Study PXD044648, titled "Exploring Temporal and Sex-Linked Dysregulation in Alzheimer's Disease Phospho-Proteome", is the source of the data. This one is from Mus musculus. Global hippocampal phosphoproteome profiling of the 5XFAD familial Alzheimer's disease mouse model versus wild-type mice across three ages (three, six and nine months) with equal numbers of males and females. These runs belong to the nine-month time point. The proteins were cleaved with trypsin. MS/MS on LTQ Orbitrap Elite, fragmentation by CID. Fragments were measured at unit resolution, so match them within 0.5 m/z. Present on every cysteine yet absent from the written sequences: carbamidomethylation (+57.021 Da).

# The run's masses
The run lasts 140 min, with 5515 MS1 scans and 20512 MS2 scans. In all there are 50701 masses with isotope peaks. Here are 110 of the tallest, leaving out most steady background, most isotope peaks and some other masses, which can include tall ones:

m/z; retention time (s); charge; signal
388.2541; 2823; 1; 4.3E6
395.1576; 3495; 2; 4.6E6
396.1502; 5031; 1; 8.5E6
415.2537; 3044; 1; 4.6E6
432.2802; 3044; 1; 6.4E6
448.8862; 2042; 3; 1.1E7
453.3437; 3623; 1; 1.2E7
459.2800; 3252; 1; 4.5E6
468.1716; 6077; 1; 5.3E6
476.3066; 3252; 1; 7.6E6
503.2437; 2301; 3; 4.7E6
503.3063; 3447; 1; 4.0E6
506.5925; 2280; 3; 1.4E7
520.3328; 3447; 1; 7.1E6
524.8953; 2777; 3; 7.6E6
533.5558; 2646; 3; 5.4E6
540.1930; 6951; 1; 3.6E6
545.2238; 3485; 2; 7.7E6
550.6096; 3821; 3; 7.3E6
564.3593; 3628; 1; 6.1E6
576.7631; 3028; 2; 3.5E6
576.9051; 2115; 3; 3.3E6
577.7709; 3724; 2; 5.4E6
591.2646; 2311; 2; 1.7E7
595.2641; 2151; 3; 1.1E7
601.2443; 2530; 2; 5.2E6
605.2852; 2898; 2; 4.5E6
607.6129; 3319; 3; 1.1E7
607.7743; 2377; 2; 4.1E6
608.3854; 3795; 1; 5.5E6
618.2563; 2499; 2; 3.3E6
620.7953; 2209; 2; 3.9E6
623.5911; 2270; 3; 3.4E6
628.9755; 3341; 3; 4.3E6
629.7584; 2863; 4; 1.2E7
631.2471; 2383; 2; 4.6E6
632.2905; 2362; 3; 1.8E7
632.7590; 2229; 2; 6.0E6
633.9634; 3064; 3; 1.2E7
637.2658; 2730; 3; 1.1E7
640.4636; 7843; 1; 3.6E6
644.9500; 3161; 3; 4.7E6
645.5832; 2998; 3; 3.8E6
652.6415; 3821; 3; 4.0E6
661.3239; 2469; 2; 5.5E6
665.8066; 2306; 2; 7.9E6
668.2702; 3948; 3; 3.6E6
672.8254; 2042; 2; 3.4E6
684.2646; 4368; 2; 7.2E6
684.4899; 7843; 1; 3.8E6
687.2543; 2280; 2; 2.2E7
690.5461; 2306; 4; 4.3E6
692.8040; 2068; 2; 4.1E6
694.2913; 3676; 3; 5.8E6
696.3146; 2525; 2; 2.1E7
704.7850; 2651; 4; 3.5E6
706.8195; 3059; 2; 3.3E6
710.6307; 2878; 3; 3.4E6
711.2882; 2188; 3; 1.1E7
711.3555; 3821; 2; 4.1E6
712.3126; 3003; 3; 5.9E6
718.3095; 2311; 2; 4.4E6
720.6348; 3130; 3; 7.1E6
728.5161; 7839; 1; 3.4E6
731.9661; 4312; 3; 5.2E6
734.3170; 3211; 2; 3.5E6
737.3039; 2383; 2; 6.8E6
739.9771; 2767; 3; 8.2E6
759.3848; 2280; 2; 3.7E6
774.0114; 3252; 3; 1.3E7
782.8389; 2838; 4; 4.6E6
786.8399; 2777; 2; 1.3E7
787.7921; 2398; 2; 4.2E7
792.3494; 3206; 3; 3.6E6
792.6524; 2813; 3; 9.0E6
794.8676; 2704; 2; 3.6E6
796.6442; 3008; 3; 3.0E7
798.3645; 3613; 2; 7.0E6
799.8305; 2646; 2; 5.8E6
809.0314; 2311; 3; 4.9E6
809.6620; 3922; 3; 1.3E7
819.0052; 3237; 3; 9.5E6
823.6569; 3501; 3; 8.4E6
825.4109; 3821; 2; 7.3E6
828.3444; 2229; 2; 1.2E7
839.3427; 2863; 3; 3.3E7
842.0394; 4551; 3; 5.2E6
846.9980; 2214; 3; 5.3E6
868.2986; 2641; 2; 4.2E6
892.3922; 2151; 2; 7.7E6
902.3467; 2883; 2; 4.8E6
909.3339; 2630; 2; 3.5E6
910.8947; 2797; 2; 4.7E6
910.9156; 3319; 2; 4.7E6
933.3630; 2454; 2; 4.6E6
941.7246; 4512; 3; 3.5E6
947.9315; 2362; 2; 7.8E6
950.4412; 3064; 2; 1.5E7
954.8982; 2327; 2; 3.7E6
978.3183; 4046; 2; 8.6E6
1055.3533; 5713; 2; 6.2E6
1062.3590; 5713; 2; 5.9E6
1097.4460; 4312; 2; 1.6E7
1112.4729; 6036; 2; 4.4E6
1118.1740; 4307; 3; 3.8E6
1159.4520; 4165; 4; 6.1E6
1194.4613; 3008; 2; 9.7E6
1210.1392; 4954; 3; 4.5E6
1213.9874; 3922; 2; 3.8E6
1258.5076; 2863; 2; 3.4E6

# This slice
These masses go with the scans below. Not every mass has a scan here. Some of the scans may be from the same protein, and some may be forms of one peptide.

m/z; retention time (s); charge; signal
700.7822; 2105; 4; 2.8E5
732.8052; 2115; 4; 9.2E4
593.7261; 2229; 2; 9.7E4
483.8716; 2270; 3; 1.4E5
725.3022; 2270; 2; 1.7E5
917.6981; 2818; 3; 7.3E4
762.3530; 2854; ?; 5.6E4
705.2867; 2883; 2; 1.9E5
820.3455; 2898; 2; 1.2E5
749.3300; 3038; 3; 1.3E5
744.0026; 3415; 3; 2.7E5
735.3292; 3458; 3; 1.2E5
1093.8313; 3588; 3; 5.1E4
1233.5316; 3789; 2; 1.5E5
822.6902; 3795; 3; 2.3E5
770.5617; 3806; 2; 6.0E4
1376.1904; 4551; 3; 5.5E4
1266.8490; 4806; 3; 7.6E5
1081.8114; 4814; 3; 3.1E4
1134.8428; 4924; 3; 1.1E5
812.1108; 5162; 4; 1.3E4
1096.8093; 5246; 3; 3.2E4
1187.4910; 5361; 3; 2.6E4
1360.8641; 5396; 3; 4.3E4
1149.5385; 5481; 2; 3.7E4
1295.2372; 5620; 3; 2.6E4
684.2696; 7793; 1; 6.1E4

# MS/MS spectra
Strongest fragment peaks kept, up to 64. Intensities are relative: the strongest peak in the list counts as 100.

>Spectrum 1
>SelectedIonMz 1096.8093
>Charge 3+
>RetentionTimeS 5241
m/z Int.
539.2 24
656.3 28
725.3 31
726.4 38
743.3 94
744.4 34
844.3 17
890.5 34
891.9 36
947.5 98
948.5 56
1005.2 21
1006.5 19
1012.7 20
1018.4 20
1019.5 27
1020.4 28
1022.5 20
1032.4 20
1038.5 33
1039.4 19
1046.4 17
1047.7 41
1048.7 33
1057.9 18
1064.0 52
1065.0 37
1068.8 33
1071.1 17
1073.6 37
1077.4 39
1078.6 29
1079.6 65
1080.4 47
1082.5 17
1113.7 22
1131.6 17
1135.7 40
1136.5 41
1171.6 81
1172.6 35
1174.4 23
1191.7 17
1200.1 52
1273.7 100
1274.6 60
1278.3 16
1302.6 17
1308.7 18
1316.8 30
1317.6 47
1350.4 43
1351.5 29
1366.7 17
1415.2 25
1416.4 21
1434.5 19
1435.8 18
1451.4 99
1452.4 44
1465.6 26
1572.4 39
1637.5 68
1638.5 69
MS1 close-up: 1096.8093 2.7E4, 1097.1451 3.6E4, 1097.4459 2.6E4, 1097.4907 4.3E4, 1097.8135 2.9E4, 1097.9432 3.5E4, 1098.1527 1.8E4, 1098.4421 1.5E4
Peak annotations: 656.3 is y6; 743.3 is y7 +S; 890.5 is y8 +F; 947.5 is y9 +G; 1018.4 is y10 +A; 1131.6 is y11 +L; 1077.4 is y19^2; 725.3 is b8; 1006.5 is b11 +PLA; 1079.6 is b20^2; 1171.6 is b22^2 +LA; 1200.1 is b23^2 +G; 1273.7 is b24^2 +F; 1415.2 is b27^2 +SPV; 1113.7 is y11-H2O; 1434.5 is b15-H3PO4; 1135.7 is b12 or b21^2; 1316.8 is b26-H3PO4^2 or b25^2; 1064.0 is prec-H3PO4^3; 744.4 is y7+i; 948.5 is y9+i
Top candidate: SAPPAGDEPLAETES(ph)ES(ph)EAELAGFSPVVDVK (toss-up) or SAPPAGDEPLAET(ph)ESES(ph)EAELAGFSPVVDVK (long shot) or SAPPAGDEPLAET(ph)ES(ph)ESEAELAGFSPVVDVK (long shot)
The fragments leave the site open.

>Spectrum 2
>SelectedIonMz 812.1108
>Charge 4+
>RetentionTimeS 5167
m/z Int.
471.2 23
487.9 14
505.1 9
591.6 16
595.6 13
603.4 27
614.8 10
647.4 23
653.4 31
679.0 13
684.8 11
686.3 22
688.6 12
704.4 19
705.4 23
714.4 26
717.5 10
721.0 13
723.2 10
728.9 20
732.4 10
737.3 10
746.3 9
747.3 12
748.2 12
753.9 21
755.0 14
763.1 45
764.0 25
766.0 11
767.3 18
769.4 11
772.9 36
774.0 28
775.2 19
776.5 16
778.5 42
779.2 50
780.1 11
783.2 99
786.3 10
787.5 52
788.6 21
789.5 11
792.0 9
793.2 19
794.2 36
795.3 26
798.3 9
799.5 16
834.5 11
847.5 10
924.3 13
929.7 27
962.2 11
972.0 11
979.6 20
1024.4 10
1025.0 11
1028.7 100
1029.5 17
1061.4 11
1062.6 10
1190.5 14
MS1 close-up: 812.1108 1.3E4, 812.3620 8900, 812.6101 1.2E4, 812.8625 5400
Peak annotations: no ion series assigned
Top candidate: no confident match

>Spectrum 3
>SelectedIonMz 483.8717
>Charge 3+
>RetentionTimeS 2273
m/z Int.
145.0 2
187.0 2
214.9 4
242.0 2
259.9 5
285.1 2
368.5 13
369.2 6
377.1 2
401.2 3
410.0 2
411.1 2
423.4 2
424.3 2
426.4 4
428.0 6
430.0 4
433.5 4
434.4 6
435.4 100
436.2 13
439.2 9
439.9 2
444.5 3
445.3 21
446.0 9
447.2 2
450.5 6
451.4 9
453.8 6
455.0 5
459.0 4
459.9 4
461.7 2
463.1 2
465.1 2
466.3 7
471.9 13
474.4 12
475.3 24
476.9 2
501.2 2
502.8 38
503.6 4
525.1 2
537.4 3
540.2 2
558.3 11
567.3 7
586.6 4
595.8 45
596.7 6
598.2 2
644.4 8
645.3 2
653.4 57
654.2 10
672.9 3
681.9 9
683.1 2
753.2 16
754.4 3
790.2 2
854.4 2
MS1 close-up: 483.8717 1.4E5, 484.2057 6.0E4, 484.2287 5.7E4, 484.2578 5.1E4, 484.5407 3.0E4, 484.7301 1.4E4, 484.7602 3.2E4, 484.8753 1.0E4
Peak annotations: 368.5 is y6^2; 502.8 is y8^2 +ST(ph); 567.3 is y9^2 +E; 595.8 is y10^2 +G; 653.4 is y11^2 +D; 681.9 is y12^2 +G; 145.0 is b2 +SG; 259.9 is b3 +D; 446.0 is b5 +GE; 453.8 is y8-H3PO4^2; 558.3 is y9-H2O^2; 644.4 is y11-H2O^2; 451.4 is prec-H3PO4^3; 447.2 is b5+i
Top candidate: SGDGEST(ph)PVEHVR (very likely) or SGDGES(ph)TPVEHVR (long shot)
The fragments leave the site open.

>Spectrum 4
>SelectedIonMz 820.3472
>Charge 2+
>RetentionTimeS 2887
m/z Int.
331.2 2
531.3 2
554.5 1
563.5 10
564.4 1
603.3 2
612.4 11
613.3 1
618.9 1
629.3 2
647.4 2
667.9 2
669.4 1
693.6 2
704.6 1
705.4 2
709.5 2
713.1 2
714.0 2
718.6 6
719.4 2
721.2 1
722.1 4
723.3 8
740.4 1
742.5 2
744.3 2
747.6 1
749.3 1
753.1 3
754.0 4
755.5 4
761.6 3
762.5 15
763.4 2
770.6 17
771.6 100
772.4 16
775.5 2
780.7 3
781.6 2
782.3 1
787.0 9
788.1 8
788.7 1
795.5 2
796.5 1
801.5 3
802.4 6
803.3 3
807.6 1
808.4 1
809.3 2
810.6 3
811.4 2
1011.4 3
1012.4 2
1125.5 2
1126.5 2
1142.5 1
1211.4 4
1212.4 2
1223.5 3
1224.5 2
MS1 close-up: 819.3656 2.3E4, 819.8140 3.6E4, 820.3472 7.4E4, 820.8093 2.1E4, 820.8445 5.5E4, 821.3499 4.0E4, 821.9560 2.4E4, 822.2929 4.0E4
Peak annotations: 331.2 is y3 +PSK; 1223.5 is y10; 612.4 is y10^2; 531.3 is y5-H3PO4; 802.4 is y7-H3PO4; 603.3 is y10-H2O^2; 667.9 is y11-H2O^2; 1211.4 is b11-H3PO4; 771.6 is prec-H3PO4^2; 803.3 is y7-H3PO4+i; 1212.4 is b11-H3PO4+i; 1224.5 is y10+i
Top candidate: GVMEPPERDMS(ph)PSK (very likely)

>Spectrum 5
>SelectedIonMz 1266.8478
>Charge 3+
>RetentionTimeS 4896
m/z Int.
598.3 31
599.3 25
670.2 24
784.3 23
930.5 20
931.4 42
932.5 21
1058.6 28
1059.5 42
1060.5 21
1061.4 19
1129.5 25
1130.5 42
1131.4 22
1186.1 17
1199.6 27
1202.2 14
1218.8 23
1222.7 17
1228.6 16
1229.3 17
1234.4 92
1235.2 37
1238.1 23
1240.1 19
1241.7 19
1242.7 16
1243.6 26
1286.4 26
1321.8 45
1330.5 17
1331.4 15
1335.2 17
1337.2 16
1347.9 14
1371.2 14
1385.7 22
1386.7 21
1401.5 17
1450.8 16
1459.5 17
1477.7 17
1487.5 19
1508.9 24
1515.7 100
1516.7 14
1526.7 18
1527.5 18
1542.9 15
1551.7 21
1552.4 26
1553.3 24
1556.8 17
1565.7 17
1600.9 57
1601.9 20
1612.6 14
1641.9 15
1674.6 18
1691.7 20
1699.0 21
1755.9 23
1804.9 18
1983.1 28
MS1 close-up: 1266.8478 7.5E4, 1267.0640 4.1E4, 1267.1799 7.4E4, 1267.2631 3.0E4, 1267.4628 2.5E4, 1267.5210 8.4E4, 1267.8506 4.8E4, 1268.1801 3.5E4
Peak annotations: no ion series assigned
Top candidate: no peptide assigned

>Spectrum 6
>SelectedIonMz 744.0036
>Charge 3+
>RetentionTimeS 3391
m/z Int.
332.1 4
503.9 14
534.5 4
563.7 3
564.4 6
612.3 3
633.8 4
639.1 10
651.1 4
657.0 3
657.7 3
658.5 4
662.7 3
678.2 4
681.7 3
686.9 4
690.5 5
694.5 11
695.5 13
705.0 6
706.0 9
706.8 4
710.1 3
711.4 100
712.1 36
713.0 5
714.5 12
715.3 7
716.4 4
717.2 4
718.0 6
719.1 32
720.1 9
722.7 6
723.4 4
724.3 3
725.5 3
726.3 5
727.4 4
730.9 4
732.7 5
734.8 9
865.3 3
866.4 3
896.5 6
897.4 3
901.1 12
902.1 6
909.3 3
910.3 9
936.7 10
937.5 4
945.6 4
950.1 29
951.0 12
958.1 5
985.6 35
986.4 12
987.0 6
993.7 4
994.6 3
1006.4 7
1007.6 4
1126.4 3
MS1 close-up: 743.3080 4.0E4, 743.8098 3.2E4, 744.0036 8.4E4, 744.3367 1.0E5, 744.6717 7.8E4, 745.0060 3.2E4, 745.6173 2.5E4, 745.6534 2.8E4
Peak annotations: 1006.4 is y10; 503.9 is y10^2; 950.1 is y17^2; 985.6 is y18^2 +A; 332.1 is b3 +IM(ox)A; 910.3 is b16^2; 1126.4 is b10-H3PO4; 563.7 is b10-H3PO4^2; 612.3 is b11-H3PO4^2; 725.5 is b13-H3PO4^2; 896.5 is b17-H3PO4^2; 993.7 is b19-H3PO4^2; 936.7 is y18-H3PO4^2 or b17-H2O^2; 711.4 is prec-H3PO4^3; 1007.6 is y10+i
Top candidate: IM(ox)APPERDMS(ph)PPEGDVAPPK (near certain)

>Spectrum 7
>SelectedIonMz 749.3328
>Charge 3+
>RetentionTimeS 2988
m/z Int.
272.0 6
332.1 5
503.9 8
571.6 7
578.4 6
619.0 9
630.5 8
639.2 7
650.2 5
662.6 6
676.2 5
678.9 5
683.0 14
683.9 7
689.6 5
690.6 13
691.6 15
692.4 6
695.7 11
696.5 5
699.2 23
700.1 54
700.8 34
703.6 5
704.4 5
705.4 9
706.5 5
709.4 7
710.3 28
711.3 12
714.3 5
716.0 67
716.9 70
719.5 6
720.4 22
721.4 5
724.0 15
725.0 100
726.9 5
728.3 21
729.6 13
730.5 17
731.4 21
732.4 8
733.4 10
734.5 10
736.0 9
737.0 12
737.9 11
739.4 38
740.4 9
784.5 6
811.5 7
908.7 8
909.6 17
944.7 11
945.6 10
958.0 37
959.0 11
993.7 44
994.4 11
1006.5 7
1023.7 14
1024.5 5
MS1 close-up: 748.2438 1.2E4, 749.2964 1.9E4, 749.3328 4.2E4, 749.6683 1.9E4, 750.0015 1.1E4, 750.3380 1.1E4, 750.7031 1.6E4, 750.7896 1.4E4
Relative to scan 6, the neutral mass is about 15.99 Da heavier. The peaks in common include scan 6's b3, y10 and y10^2. Shifted by that mass, divided by the ion's charge: that scan's y17^2 to 958.0, y18^2 to 993.7.
Peak annotations: 1006.5 is y10; 503.9 is y10^2; 958.0 is y17^2; 993.7 is y18^2 +A; 332.1 is b3 +IM(ox)A; 811.5 is b7; 733.4 is b13-H3PO4^2; 909.6 is y9 or y16^2; 944.7 is y18-H3PO4^2 or b17-H2O^2; 716.9 is prec-H3PO4^3
Top candidate: IM(ox)APPERDM(ox)S(ph)PPEGDVAPPK (very likely)

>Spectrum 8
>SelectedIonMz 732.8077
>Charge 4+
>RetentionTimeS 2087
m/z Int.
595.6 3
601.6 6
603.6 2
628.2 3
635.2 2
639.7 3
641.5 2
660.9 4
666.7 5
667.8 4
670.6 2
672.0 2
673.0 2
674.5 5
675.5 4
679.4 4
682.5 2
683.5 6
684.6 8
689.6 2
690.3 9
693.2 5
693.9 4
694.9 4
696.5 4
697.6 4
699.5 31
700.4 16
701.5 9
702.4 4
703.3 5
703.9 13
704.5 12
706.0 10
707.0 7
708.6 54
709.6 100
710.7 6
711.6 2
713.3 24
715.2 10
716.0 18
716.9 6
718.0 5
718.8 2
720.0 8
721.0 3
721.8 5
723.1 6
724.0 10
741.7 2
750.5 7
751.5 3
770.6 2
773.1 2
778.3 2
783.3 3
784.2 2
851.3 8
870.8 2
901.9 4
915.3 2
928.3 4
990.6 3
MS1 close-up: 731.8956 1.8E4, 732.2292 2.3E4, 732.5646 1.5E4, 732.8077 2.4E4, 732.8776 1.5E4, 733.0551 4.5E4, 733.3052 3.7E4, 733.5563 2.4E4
Peak annotations: 715.2 is y13^2; 783.3 is b7; 690.3 is y6-H2O; 708.6 is prec-H3PO4^4
Top candidate: KGS(ph)LDSDNDDEKDPQHSSNATHHADK (toss-up) or KGSLDS(ph)DNDDEKDPQHSSNATHHADK (long shot) or KGSLDSDNDDEKDPQHS(ph)SNATHHADK (long shot)
The fragments leave the site open.

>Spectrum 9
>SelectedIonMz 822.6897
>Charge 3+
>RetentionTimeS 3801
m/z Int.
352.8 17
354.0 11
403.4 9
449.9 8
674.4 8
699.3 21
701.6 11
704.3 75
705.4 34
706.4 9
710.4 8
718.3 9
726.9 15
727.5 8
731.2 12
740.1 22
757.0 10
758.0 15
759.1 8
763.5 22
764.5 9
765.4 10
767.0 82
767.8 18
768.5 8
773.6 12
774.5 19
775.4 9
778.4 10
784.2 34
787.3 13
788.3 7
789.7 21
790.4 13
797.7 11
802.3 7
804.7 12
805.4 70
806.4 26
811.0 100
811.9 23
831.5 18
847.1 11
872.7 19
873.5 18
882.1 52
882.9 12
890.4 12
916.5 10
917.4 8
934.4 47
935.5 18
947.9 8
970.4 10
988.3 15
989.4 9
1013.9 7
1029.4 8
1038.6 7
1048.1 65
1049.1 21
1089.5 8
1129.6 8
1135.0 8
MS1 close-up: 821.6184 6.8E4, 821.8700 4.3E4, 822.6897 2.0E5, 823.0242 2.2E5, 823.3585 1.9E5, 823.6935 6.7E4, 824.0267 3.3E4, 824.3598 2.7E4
Peak annotations: 704.3 is y6; 352.8 is y6^2; 805.4 is y7 +T; 934.4 is y8 +E; 740.1 is y13^2; 847.1 is y15^2 +TI; 988.3 is b9; 1089.5 is b10 +T; 710.4 is b13^2 +DTN; 767.0 is b14^2 +L; 831.5 is b15^2 +E; 882.1 is b16^2 +T; 916.5 is y8-H2O; 1029.4 is y9-H2O; 1048.1 is y19-H2O^2; 890.4 is b9-H3PO4; 970.4 is b9-H2O; 758.0 is b14-H2O^2; 705.4 is y6+i; 806.4 is y7+i; 935.5 is y8+i; 989.4 is b9+i
Top candidate: GDT(ph)PPPETITDTNLETPSDTER (very likely)

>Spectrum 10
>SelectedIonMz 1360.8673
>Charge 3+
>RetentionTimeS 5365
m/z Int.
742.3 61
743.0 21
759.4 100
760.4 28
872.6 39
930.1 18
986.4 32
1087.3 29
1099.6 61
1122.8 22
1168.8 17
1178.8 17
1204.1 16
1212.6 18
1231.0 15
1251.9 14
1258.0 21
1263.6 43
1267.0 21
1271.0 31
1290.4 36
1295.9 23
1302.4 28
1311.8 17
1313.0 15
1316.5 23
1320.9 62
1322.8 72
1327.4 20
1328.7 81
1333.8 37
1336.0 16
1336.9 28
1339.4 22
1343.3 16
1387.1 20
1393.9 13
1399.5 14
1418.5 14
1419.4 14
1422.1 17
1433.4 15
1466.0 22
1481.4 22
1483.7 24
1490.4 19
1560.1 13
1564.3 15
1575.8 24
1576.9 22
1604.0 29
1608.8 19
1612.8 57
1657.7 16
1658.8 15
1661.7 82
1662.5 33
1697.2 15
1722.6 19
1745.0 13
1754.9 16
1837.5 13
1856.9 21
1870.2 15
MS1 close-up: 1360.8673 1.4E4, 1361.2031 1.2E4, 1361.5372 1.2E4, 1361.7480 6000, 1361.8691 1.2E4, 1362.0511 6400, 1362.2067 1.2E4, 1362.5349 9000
Peak annotations: 759.4 is y7; 872.6 is y8 +L; 986.4 is y9 +N; 1099.6 is y10 +L; 1212.6 is y11 +I; 1483.7 is y14 +PSS; 1612.8 is y15 +E; 1122.8 is y21^2; 1251.9 is y23^2 +EE; 1316.5 is y24^2 +E; 1657.7 is y29^2; 1722.6 is y30^2 +E; 930.1 is b7; 1837.5 is b14; 1661.7 is b28^2; 1608.8 is y29-H3PO4^2; 1481.4 is b12-H3PO4; 1290.4 is b21-H2O^2; 742.3 is y14^2 or y7-NH3; 1328.7 is prec-H3PO4^3; 760.4 is y7+i
Top candidate: DETEYEYS(ph)GS(ph)EEEEEENDSGEPSSILNLPGESTLR (toss-up) or DETEYEYSGS(ph)EEEEEENDS(ph)GEPSSILNLPGESTLR (long shot) or DETEYEY(ph)SGS(ph)EEEEEENDSGEPSSILNLPGESTLR (long shot) or DETEYEY(ph)S(ph)GSEEEEEENDSGEPSSILNLPGESTLR (long shot)
The fragments leave the site open.

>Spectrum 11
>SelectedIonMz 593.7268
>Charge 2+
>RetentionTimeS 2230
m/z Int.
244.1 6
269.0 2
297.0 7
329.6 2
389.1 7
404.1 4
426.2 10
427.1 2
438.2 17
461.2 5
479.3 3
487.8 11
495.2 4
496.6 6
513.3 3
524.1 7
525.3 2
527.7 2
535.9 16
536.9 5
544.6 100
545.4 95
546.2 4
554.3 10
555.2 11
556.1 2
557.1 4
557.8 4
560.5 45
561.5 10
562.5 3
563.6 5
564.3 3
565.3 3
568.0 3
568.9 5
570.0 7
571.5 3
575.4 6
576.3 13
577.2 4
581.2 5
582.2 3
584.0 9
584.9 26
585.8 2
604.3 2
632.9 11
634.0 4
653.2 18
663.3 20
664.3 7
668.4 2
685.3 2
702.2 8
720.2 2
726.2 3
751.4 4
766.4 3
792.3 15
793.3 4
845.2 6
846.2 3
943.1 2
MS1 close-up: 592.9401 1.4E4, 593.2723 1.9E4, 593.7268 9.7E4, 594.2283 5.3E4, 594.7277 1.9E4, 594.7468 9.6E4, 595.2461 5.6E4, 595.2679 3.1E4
Peak annotations: 244.1 is y2 +PK; 404.1 is y3 +C; 461.2 is y4 +G; 576.3 is y5 +D; 663.3 is y6 +S; 792.3 is y7 +E; 524.1 is b5; 726.2 is b7 +SD; 487.8 is y9-H3PO4^2; 297.0 is b4-H3PO4; 426.2 is b5-H3PO4; 513.3 is b6-H3PO4; 685.3 is b8-H3PO4; 845.2 is b9-H3PO4; 544.6 is prec-H3PO4^2; 584.9 is prec-H2O^2; 427.1 is b5-H3PO4+i; 525.3 is b5+i; 577.2 is y5+i; 664.3 is y6+i; 793.3 is y7+i; 846.2 is b9-H3PO4+i
Top candidate: GGS(ph)LESDGCPK (near certain)

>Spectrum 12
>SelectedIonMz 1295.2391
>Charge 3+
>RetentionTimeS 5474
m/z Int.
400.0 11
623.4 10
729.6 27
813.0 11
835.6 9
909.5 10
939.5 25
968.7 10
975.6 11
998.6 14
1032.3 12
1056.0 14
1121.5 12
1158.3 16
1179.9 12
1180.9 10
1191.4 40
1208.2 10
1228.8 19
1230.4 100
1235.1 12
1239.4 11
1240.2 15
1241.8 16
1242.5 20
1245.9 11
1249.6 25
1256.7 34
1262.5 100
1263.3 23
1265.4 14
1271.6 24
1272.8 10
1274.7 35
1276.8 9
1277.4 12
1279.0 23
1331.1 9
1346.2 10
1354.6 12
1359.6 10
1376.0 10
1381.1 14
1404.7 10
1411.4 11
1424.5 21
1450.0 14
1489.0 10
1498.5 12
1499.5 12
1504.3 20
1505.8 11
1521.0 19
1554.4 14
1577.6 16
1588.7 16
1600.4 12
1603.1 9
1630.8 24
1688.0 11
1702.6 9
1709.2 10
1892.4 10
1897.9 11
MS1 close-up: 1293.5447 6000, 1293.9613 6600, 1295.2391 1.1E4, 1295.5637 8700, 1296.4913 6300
Peak annotations: 909.5 is y8; 729.6 is y13^2; 813.0 is y14^2 +S(ph); 975.6 is y17^2 +DPI; 1191.4 is y21^2; 1240.2 is y22^2 +P; 1498.5 is y27^2; 623.4 is b6; 1404.7 is b13; 1450.0 is y26^2 or y27-H3PO4^2; 1630.8 is b15 or y29^2; 1262.5 is prec-H3PO4^3
Top candidate: APMPLLPS(ph)PPPPEPESSEDPIS(ph)PPEPQDLSSSICK selected as M+1 (likely) or APMPLLPS(ph)PPPPEPESSEDPIS(ph)PPEPQ(deam)DLSSSICK (long shot)
The 1 Da shift has two readings: isotope or deamidation.

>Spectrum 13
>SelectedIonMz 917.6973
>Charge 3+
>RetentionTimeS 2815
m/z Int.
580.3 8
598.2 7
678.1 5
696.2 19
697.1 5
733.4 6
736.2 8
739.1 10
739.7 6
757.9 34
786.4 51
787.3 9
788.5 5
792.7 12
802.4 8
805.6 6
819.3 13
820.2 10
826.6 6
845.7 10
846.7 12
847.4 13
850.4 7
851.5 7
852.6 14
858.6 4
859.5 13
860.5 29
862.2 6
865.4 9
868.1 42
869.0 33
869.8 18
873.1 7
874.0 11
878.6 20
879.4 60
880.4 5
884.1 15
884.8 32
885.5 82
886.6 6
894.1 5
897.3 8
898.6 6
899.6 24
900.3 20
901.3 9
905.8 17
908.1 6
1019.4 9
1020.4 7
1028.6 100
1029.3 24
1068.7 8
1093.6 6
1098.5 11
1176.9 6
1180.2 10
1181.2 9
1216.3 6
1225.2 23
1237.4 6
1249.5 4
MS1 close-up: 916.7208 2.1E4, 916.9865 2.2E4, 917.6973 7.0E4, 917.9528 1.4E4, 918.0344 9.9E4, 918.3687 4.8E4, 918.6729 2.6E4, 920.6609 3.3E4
Peak annotations: 733.4 is y7; 862.2 is y8 +E; 1249.5 is y11 +EEE; 757.9 is y14^2 +PPA; 786.4 is y15^2 +G; 850.4 is y16^2 +Q; 1028.6 is y20^2; 696.2 is b6; 1180.2 is b11; 1237.4 is b12 +G; 598.2 is b6-H3PO4; 678.1 is b6-H2O; 897.3 is b9-H3PO4; 885.5 is prec-H3PO4^3; 697.1 is b6+i; 1181.2 is b11+i
Top candidate: NST(ph)PSEPDSGQGPPAEEEEGEEEAAK (toss-up) or NS(ph)TPSEPDSGQGPPAEEEEGEEEAAK (long shot) or NSTPS(ph)EPDSGQGPPAEEEEGEEEAAK (long shot)
The fragments leave the site open.

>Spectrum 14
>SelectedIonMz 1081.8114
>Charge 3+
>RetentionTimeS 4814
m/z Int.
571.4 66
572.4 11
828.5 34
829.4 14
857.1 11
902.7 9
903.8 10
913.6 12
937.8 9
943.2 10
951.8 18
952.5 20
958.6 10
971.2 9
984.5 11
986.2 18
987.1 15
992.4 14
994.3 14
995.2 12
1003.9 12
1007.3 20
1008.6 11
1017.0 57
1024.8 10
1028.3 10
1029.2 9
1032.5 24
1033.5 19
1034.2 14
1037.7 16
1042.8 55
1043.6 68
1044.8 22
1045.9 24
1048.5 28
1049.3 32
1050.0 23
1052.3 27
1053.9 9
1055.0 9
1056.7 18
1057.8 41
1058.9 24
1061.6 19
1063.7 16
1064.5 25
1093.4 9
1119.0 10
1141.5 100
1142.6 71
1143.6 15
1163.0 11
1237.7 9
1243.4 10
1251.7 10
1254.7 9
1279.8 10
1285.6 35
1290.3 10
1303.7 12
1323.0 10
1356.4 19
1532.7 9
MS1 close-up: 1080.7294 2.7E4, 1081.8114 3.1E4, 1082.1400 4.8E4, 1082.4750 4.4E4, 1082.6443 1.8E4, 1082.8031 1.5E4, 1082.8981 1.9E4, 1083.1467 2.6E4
Peak annotations: 828.5 is y7; 1141.5 is y10 +PSE; 571.4 is y10^2; 1254.7 is y11 +L; 857.1 is y15^2; 913.6 is y16^2 +L; 971.2 is y17^2 +D; 1119.0 is y19^2 +S(ph)E; 1007.3 is b9; 1303.7 is b11 +S(ph)E; 1285.6 is b11-H2O; 1049.3 is prec-H3PO4^3; 829.4 is y7+i; 1142.6 is y10+i
Top candidate: ATT(ph)PQLTDVS(ph)EDLDQQSLPSEPEEALNR (toss-up) or AT(ph)TPQLTDVS(ph)EDLDQQSLPSEPEEALNR (long shot) or ATTPQLT(ph)DVS(ph)EDLDQQSLPSEPEEALNR (long shot)
The fragments leave the site open.

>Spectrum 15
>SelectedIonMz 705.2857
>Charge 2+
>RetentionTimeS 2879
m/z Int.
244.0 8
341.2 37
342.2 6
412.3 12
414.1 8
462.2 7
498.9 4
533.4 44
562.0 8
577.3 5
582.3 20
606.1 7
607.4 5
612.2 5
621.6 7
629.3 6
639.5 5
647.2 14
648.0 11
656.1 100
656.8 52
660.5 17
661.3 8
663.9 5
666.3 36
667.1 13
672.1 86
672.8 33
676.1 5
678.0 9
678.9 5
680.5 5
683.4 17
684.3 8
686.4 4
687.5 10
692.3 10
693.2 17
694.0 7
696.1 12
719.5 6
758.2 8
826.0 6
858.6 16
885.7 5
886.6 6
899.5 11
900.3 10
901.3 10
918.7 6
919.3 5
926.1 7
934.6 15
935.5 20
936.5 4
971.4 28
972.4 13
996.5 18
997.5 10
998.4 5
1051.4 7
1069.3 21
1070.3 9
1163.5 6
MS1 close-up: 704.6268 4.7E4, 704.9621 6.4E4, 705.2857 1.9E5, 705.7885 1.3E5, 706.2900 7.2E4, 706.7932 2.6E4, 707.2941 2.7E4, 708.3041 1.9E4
Peak annotations: 244.0 is y2 +PK; 341.2 is y3 +P; 412.3 is y4 +A; 683.4 is y7 +GDV; 899.5 is y9 +SE; 996.5 is y10 +P; 498.9 is y10^2; 1163.5 is y11 +S(ph); 582.3 is y11^2; 414.1 is b3 +DMS(ph); 1069.3 is b10; 666.3 is y7-NH3; 533.4 is y11-H3PO4^2; 629.3 is b6-H3PO4; 686.4 is b7-H3PO4; 971.4 is b10-H3PO4; 1051.4 is b10-H2O; 656.1 is prec-H3PO4^2; 696.1 is prec-H2O^2; 684.3 is y7+i; 972.4 is b10-H3PO4+i; 997.5 is y10+i; 1070.3 is b10+i
Top candidate: DMS(ph)PSEGDVAPPK (near certain)

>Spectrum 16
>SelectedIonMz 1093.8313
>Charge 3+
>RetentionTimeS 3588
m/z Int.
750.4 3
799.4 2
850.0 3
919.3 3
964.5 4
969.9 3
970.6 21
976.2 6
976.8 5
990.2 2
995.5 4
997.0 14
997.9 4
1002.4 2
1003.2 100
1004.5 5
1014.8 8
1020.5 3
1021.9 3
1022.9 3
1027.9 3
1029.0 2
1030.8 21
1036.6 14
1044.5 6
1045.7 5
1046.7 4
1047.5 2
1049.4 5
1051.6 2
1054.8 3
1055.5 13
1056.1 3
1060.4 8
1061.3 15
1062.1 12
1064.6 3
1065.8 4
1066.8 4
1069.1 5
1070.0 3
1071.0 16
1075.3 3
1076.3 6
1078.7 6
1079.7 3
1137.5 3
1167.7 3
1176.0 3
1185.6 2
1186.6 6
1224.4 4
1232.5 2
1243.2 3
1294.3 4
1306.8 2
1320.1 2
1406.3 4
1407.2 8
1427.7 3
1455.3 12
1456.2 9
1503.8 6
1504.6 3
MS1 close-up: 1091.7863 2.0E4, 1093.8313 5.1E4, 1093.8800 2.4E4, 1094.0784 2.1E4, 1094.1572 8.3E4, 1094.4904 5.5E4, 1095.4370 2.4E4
Peak annotations: 850.0 is y14^2; 1186.6 is y20^2; 1243.2 is y21^2 +I; 1455.3 is y25^2; 1003.2 is y26^3 +P; 1036.6 is y27^3 +T; 997.0 is y26-H2O^3; 970.6 is y8-H3PO4 or y25^3; 1030.8 is y27-H2O^3 or y27-NH3^3; 1061.3 is prec-H3PO4^3
Top candidate: GDTPPPETITDTNLETPSDTERQDQS(ph)VQK (long shot) or GDTPPPETITDTNLETPS(ph)DTERQDQSVQK (long shot) or GDTPPPETITDTNLETPSDT(ph)ERQDQSVQK (long shot) or GDTPPPETITDTNLET(ph)PSDTERQDQSVQK (long shot)
The fragments leave the site open.

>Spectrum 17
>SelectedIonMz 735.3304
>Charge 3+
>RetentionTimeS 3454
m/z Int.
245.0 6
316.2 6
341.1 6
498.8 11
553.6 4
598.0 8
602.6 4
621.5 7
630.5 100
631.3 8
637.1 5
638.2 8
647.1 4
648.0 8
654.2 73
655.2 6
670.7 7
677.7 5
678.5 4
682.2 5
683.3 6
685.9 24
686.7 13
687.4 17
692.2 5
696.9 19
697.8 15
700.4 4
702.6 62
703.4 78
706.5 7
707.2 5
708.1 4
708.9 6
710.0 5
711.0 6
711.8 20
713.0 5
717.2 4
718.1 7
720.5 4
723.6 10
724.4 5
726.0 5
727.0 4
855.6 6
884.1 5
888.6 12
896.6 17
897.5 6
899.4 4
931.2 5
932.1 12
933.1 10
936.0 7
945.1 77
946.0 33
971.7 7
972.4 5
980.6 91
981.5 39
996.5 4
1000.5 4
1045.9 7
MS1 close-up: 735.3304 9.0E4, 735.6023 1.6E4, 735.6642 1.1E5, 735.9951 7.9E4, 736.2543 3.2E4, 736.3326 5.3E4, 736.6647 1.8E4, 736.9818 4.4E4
Against scan 15, the neutral mass is about 794.41 Da heavier. The peaks in common include scan 15's y7, y9, y10 and y10^2.
Peak annotations: 683.3 is y7; 899.4 is y9 +SE; 996.5 is y10 +P; 498.8 is y10^2; 896.6 is y16^2; 945.1 is y17^2 +P; 630.5 is y17^3; 654.2 is y18^3 +A; 1045.9 is y19^2 +M; 245.0 is b2 +IM; 316.2 is b3 +A; 696.9 is b12^2; 980.6 is y18^2 or b19-H3PO4^2; 702.6 is prec-H3PO4^3
Top candidate: IMAPPERDMS(ph)PSEGDVAPPK (near certain)

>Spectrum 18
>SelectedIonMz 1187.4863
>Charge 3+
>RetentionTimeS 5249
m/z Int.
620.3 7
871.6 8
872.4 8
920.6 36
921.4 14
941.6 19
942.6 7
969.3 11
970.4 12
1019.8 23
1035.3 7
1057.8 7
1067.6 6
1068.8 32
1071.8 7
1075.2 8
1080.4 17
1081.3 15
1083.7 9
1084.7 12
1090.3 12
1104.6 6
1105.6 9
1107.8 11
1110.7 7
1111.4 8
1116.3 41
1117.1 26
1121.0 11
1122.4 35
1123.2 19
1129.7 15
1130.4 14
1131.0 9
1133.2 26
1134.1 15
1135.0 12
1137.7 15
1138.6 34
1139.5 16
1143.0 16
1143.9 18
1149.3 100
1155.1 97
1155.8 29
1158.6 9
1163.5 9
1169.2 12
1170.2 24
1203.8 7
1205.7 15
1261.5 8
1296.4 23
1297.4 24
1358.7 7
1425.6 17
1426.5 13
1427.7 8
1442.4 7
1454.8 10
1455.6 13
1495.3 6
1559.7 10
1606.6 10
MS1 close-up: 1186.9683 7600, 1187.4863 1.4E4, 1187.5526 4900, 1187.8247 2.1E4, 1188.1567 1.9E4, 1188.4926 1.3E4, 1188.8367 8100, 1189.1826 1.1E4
Peak annotations: 941.6 is y9; 1205.7 is y11 +PS(ph); 1068.8 is y19^2; 1133.2 is y20^2 +E; 1425.6 is b13; 1107.8 is y11-H3PO4; 1455.6 is y13-H2O; 871.6 is b8-H3PO4; 1122.4 is b10-H2O; 1606.6 is b15-NH3; 1129.7 is b21-H3PO4^2; 1261.5 is b23-H3PO4^2; 1559.7 is b29-H3PO4^2; 920.6 is y17-H3PO4^2 or y16^2; 969.3 is b8 or y17^2; 1019.8 is y18^2 or y19-H3PO4^2; 1296.4 is b12 or y24^2; 1155.1 is prec-H3PO4^3; 942.6 is y9+i; 1426.5 is b13+i
Top candidate: RDT(ph)SSNDINGGVEPTPS(ph)TVST(ph)PS(ph)PSADLLGLR (long shot) or RDT(ph)SSNDINGGVEPTPS(ph)TVS(ph)TPS(ph)PSADLLGLR (long shot) or RDT(ph)SSNDINGGVEPTPST(ph)VST(ph)PS(ph)PSADLLGLR (long shot) or RDT(ph)SSNDINGGVEPT(ph)PS(ph)TVSTPS(ph)PSADLLGLR (long shot)
The fragments leave the site open.

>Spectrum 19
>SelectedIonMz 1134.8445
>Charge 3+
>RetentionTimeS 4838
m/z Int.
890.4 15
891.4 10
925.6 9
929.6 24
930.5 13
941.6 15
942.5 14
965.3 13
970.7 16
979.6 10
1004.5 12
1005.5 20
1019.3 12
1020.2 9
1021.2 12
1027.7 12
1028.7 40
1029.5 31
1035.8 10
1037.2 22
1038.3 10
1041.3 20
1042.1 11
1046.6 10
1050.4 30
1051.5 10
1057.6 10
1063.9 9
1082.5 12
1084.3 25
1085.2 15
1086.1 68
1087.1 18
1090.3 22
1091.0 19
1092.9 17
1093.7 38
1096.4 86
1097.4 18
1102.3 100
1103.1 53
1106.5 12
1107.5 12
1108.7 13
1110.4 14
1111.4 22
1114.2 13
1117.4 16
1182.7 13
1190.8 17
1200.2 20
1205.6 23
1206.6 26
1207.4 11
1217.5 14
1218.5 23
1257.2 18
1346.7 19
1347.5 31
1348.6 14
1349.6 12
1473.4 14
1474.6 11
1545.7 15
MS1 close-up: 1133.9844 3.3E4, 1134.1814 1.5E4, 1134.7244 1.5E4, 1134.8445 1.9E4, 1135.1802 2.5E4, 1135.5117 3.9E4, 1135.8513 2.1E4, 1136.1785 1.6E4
Peak annotations: 1205.6 is y11; 1473.4 is y13 +ST(ph); 929.6 is y17^2; 1028.7 is y19^2 +PT; 1257.2 is y24^2; 1217.5 is b12; 1346.7 is b13 +E; 1004.5 is b9 or y9-NH3; 1102.3 is prec-H3PO4^3; 1474.6 is y13+i
Top candidate: RDTSSNDIN(deam)GGVEPTPSTVST(ph)PSPS(ph)ADLLGLR selected as M+1 (toss-up) or RDTSSN(deam)DINGGVEPTPSTVST(ph)PSPS(ph)ADLLGLR selected as M+1 (long shot)

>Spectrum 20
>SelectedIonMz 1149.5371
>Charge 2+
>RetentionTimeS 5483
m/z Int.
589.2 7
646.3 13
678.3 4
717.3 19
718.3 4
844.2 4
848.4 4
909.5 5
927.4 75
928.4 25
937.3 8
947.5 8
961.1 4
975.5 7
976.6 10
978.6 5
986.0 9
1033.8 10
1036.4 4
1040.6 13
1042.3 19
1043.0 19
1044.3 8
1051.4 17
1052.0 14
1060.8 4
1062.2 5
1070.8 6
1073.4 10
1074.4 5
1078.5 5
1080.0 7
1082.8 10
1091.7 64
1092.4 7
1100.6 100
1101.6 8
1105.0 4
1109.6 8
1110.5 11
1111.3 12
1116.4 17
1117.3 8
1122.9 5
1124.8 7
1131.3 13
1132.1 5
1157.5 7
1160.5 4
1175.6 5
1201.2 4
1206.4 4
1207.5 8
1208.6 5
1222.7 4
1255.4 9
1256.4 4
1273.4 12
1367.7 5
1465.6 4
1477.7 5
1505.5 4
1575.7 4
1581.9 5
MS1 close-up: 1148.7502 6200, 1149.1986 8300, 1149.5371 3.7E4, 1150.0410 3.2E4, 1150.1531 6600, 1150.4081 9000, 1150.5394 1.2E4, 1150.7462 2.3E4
Peak annotations: 646.3 is y5; 717.3 is y6 +A; 927.4 is y8 +PI; 1040.6 is y9 +L; 1207.5 is y10 +S(ph); 986.0 is y17^2; 909.5 is y8-H2O; 1109.6 is y10-H3PO4; 1222.7 is y11-H3PO4; 1575.7 is y14-H2O; 678.3 is b7-H3PO4; 1073.4 is b10-H2O; 1160.5 is b11-H3PO4; 1273.4 is b12-H3PO4; 1100.6 is prec-H3PO4^2; 928.4 is y8+i; 1074.4 is b10-H2O+i; 1208.6 is y10+i
Top candidate: EPTPS(ph)IASDIS(ph)LPIATQELR (toss-up) or EPTPSIAS(ph)DIS(ph)LPIATQELR (toss-up) or EPT(ph)PSIASDIS(ph)LPIATQELR (long shot)
The fragments leave the site open.

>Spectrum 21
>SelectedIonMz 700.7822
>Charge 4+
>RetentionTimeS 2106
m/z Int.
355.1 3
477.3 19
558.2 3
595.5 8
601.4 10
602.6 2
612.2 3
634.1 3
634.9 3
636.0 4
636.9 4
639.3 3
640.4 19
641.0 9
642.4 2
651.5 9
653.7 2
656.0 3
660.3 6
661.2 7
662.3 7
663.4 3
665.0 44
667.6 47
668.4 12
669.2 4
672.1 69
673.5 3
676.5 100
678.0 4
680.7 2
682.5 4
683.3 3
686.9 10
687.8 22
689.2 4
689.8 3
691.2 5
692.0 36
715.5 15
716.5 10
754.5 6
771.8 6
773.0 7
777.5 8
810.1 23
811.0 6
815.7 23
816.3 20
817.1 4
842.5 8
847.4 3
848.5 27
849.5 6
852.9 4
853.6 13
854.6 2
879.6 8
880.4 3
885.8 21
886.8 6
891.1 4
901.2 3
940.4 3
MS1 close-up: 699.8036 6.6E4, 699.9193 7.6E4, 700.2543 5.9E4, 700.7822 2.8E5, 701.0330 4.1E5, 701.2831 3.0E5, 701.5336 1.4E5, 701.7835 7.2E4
Peak annotations: 715.5 is y13^2; 477.3 is y13^3; 773.0 is y14^2 +D; 601.4 is y16^3 +EK; 676.5 is prec-H3PO4^4
Top candidate: GS(ph)LDSDNDDEKDPQHSSNATHHADK (toss-up) or GSLDS(ph)DNDDEKDPQHSSNATHHADK (toss-up) or GSLDSDNDDEKDPQHS(ph)SNATHHADK (long shot) or GSLDSDNDDEKDPQHSS(ph)NATHHADK (long shot)
The fragments leave the site open.

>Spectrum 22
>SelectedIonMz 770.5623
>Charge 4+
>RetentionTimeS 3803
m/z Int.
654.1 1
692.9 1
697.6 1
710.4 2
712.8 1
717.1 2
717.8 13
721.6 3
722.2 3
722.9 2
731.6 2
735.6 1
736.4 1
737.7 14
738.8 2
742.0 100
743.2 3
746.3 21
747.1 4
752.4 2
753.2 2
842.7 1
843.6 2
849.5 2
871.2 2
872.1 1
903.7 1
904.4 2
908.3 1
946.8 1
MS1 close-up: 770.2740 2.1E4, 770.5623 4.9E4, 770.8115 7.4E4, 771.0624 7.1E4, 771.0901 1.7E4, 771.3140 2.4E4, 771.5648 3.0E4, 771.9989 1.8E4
Peak annotations: no ion series assigned
Top candidate: unassigned

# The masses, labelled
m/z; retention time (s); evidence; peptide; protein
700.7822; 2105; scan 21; GS(ph)LDSDNDDEKDPQHSSNATHHADK (site uncertain); Slc4a4
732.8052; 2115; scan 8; KGS(ph)LDSDNDDEKDPQHSSNATHHADK (only a guess); Slc4a4, if the peptide is right
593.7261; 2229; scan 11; GGS(ph)LESDGCPK; Mecp2
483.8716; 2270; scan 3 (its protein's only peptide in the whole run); SGDGEST(ph)PVEHVR (site uncertain); Cyfip1 (rests on one peptide)
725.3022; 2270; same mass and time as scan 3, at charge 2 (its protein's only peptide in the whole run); SGDGEST(ph)PVEHVR (site uncertain); Cyfip1 (rests on one peptide)
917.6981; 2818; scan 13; NST(ph)PSEPDSGQGPPAEEEEGEEEAAK (site uncertain); Hdgf
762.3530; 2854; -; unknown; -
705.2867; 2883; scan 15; DMS(ph)PSEGDVAPPK; Cracdl
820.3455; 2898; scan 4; GVMEPPERDMS(ph)PSK; Cracdl
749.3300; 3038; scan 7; IM(ox)APPERDM(ox)S(ph)PPEGDVAPPK; Cracdl
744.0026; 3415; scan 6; IM(ox)APPERDMS(ph)PPEGDVAPPK; Cracdl
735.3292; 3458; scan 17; IMAPPERDMS(ph)PSEGDVAPPK; Cracdl
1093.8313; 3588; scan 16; GDTPPPETITDTNLETPSDTERQDQS(ph)VQK (site uncertain); Cracdl
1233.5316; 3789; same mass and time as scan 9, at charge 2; GDT(ph)PPPETITDTNLETPSDTER; Cracdl
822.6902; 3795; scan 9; GDT(ph)PPPETITDTNLETPSDTER; Cracdl
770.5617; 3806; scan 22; unknown; -
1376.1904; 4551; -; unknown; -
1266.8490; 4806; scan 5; unknown; -
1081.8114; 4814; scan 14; ATT(ph)PQLTDVS(ph)EDLDQQSLPSEPEEALNR (uncertain); Retreg2, if the peptide is right
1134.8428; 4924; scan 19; RDTSSNDIN(deam)GGVEPTPSTVST(ph)PSPS(ph)ADLLGLR selected as M+1 (only a guess); Ap2a1, if the peptide is right
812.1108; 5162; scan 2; unknown; -
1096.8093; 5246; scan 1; SAPPAGDEPLAETES(ph)ES(ph)EAELAGFSPVVDVK (uncertain); Retreg2, if the peptide is right
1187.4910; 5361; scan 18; RDT(ph)SSNDINGGVEPTPS(ph)TVST(ph)PS(ph)PSADLLGLR (only a guess); Ap2a1, if the peptide is right
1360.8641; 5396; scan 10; DETEYEYS(ph)GS(ph)EEEEEENDSGEPSSILNLPGESTLR (only a guess); Tnik, if the peptide is right
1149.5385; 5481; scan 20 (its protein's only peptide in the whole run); EPTPS(ph)IASDIS(ph)LPIATQELR (site uncertain); Esyt2 (rests on one peptide)
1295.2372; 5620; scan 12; APMPLLPS(ph)PPPPEPESSEDPIS(ph)PPEPQDLSSSICK selected as M+1 (uncertain); Mecp2, if the peptide is right
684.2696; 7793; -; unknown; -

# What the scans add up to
- Scans 4, 6, 7, 9, 15, 16 and 17: 6 peptides of Capping protein inhibiting regulator of actin like (Cracdl, E9Q3M9). These scans cover residues 455-468, 498-517, 561-580 and 658-686 of its 1175 residues.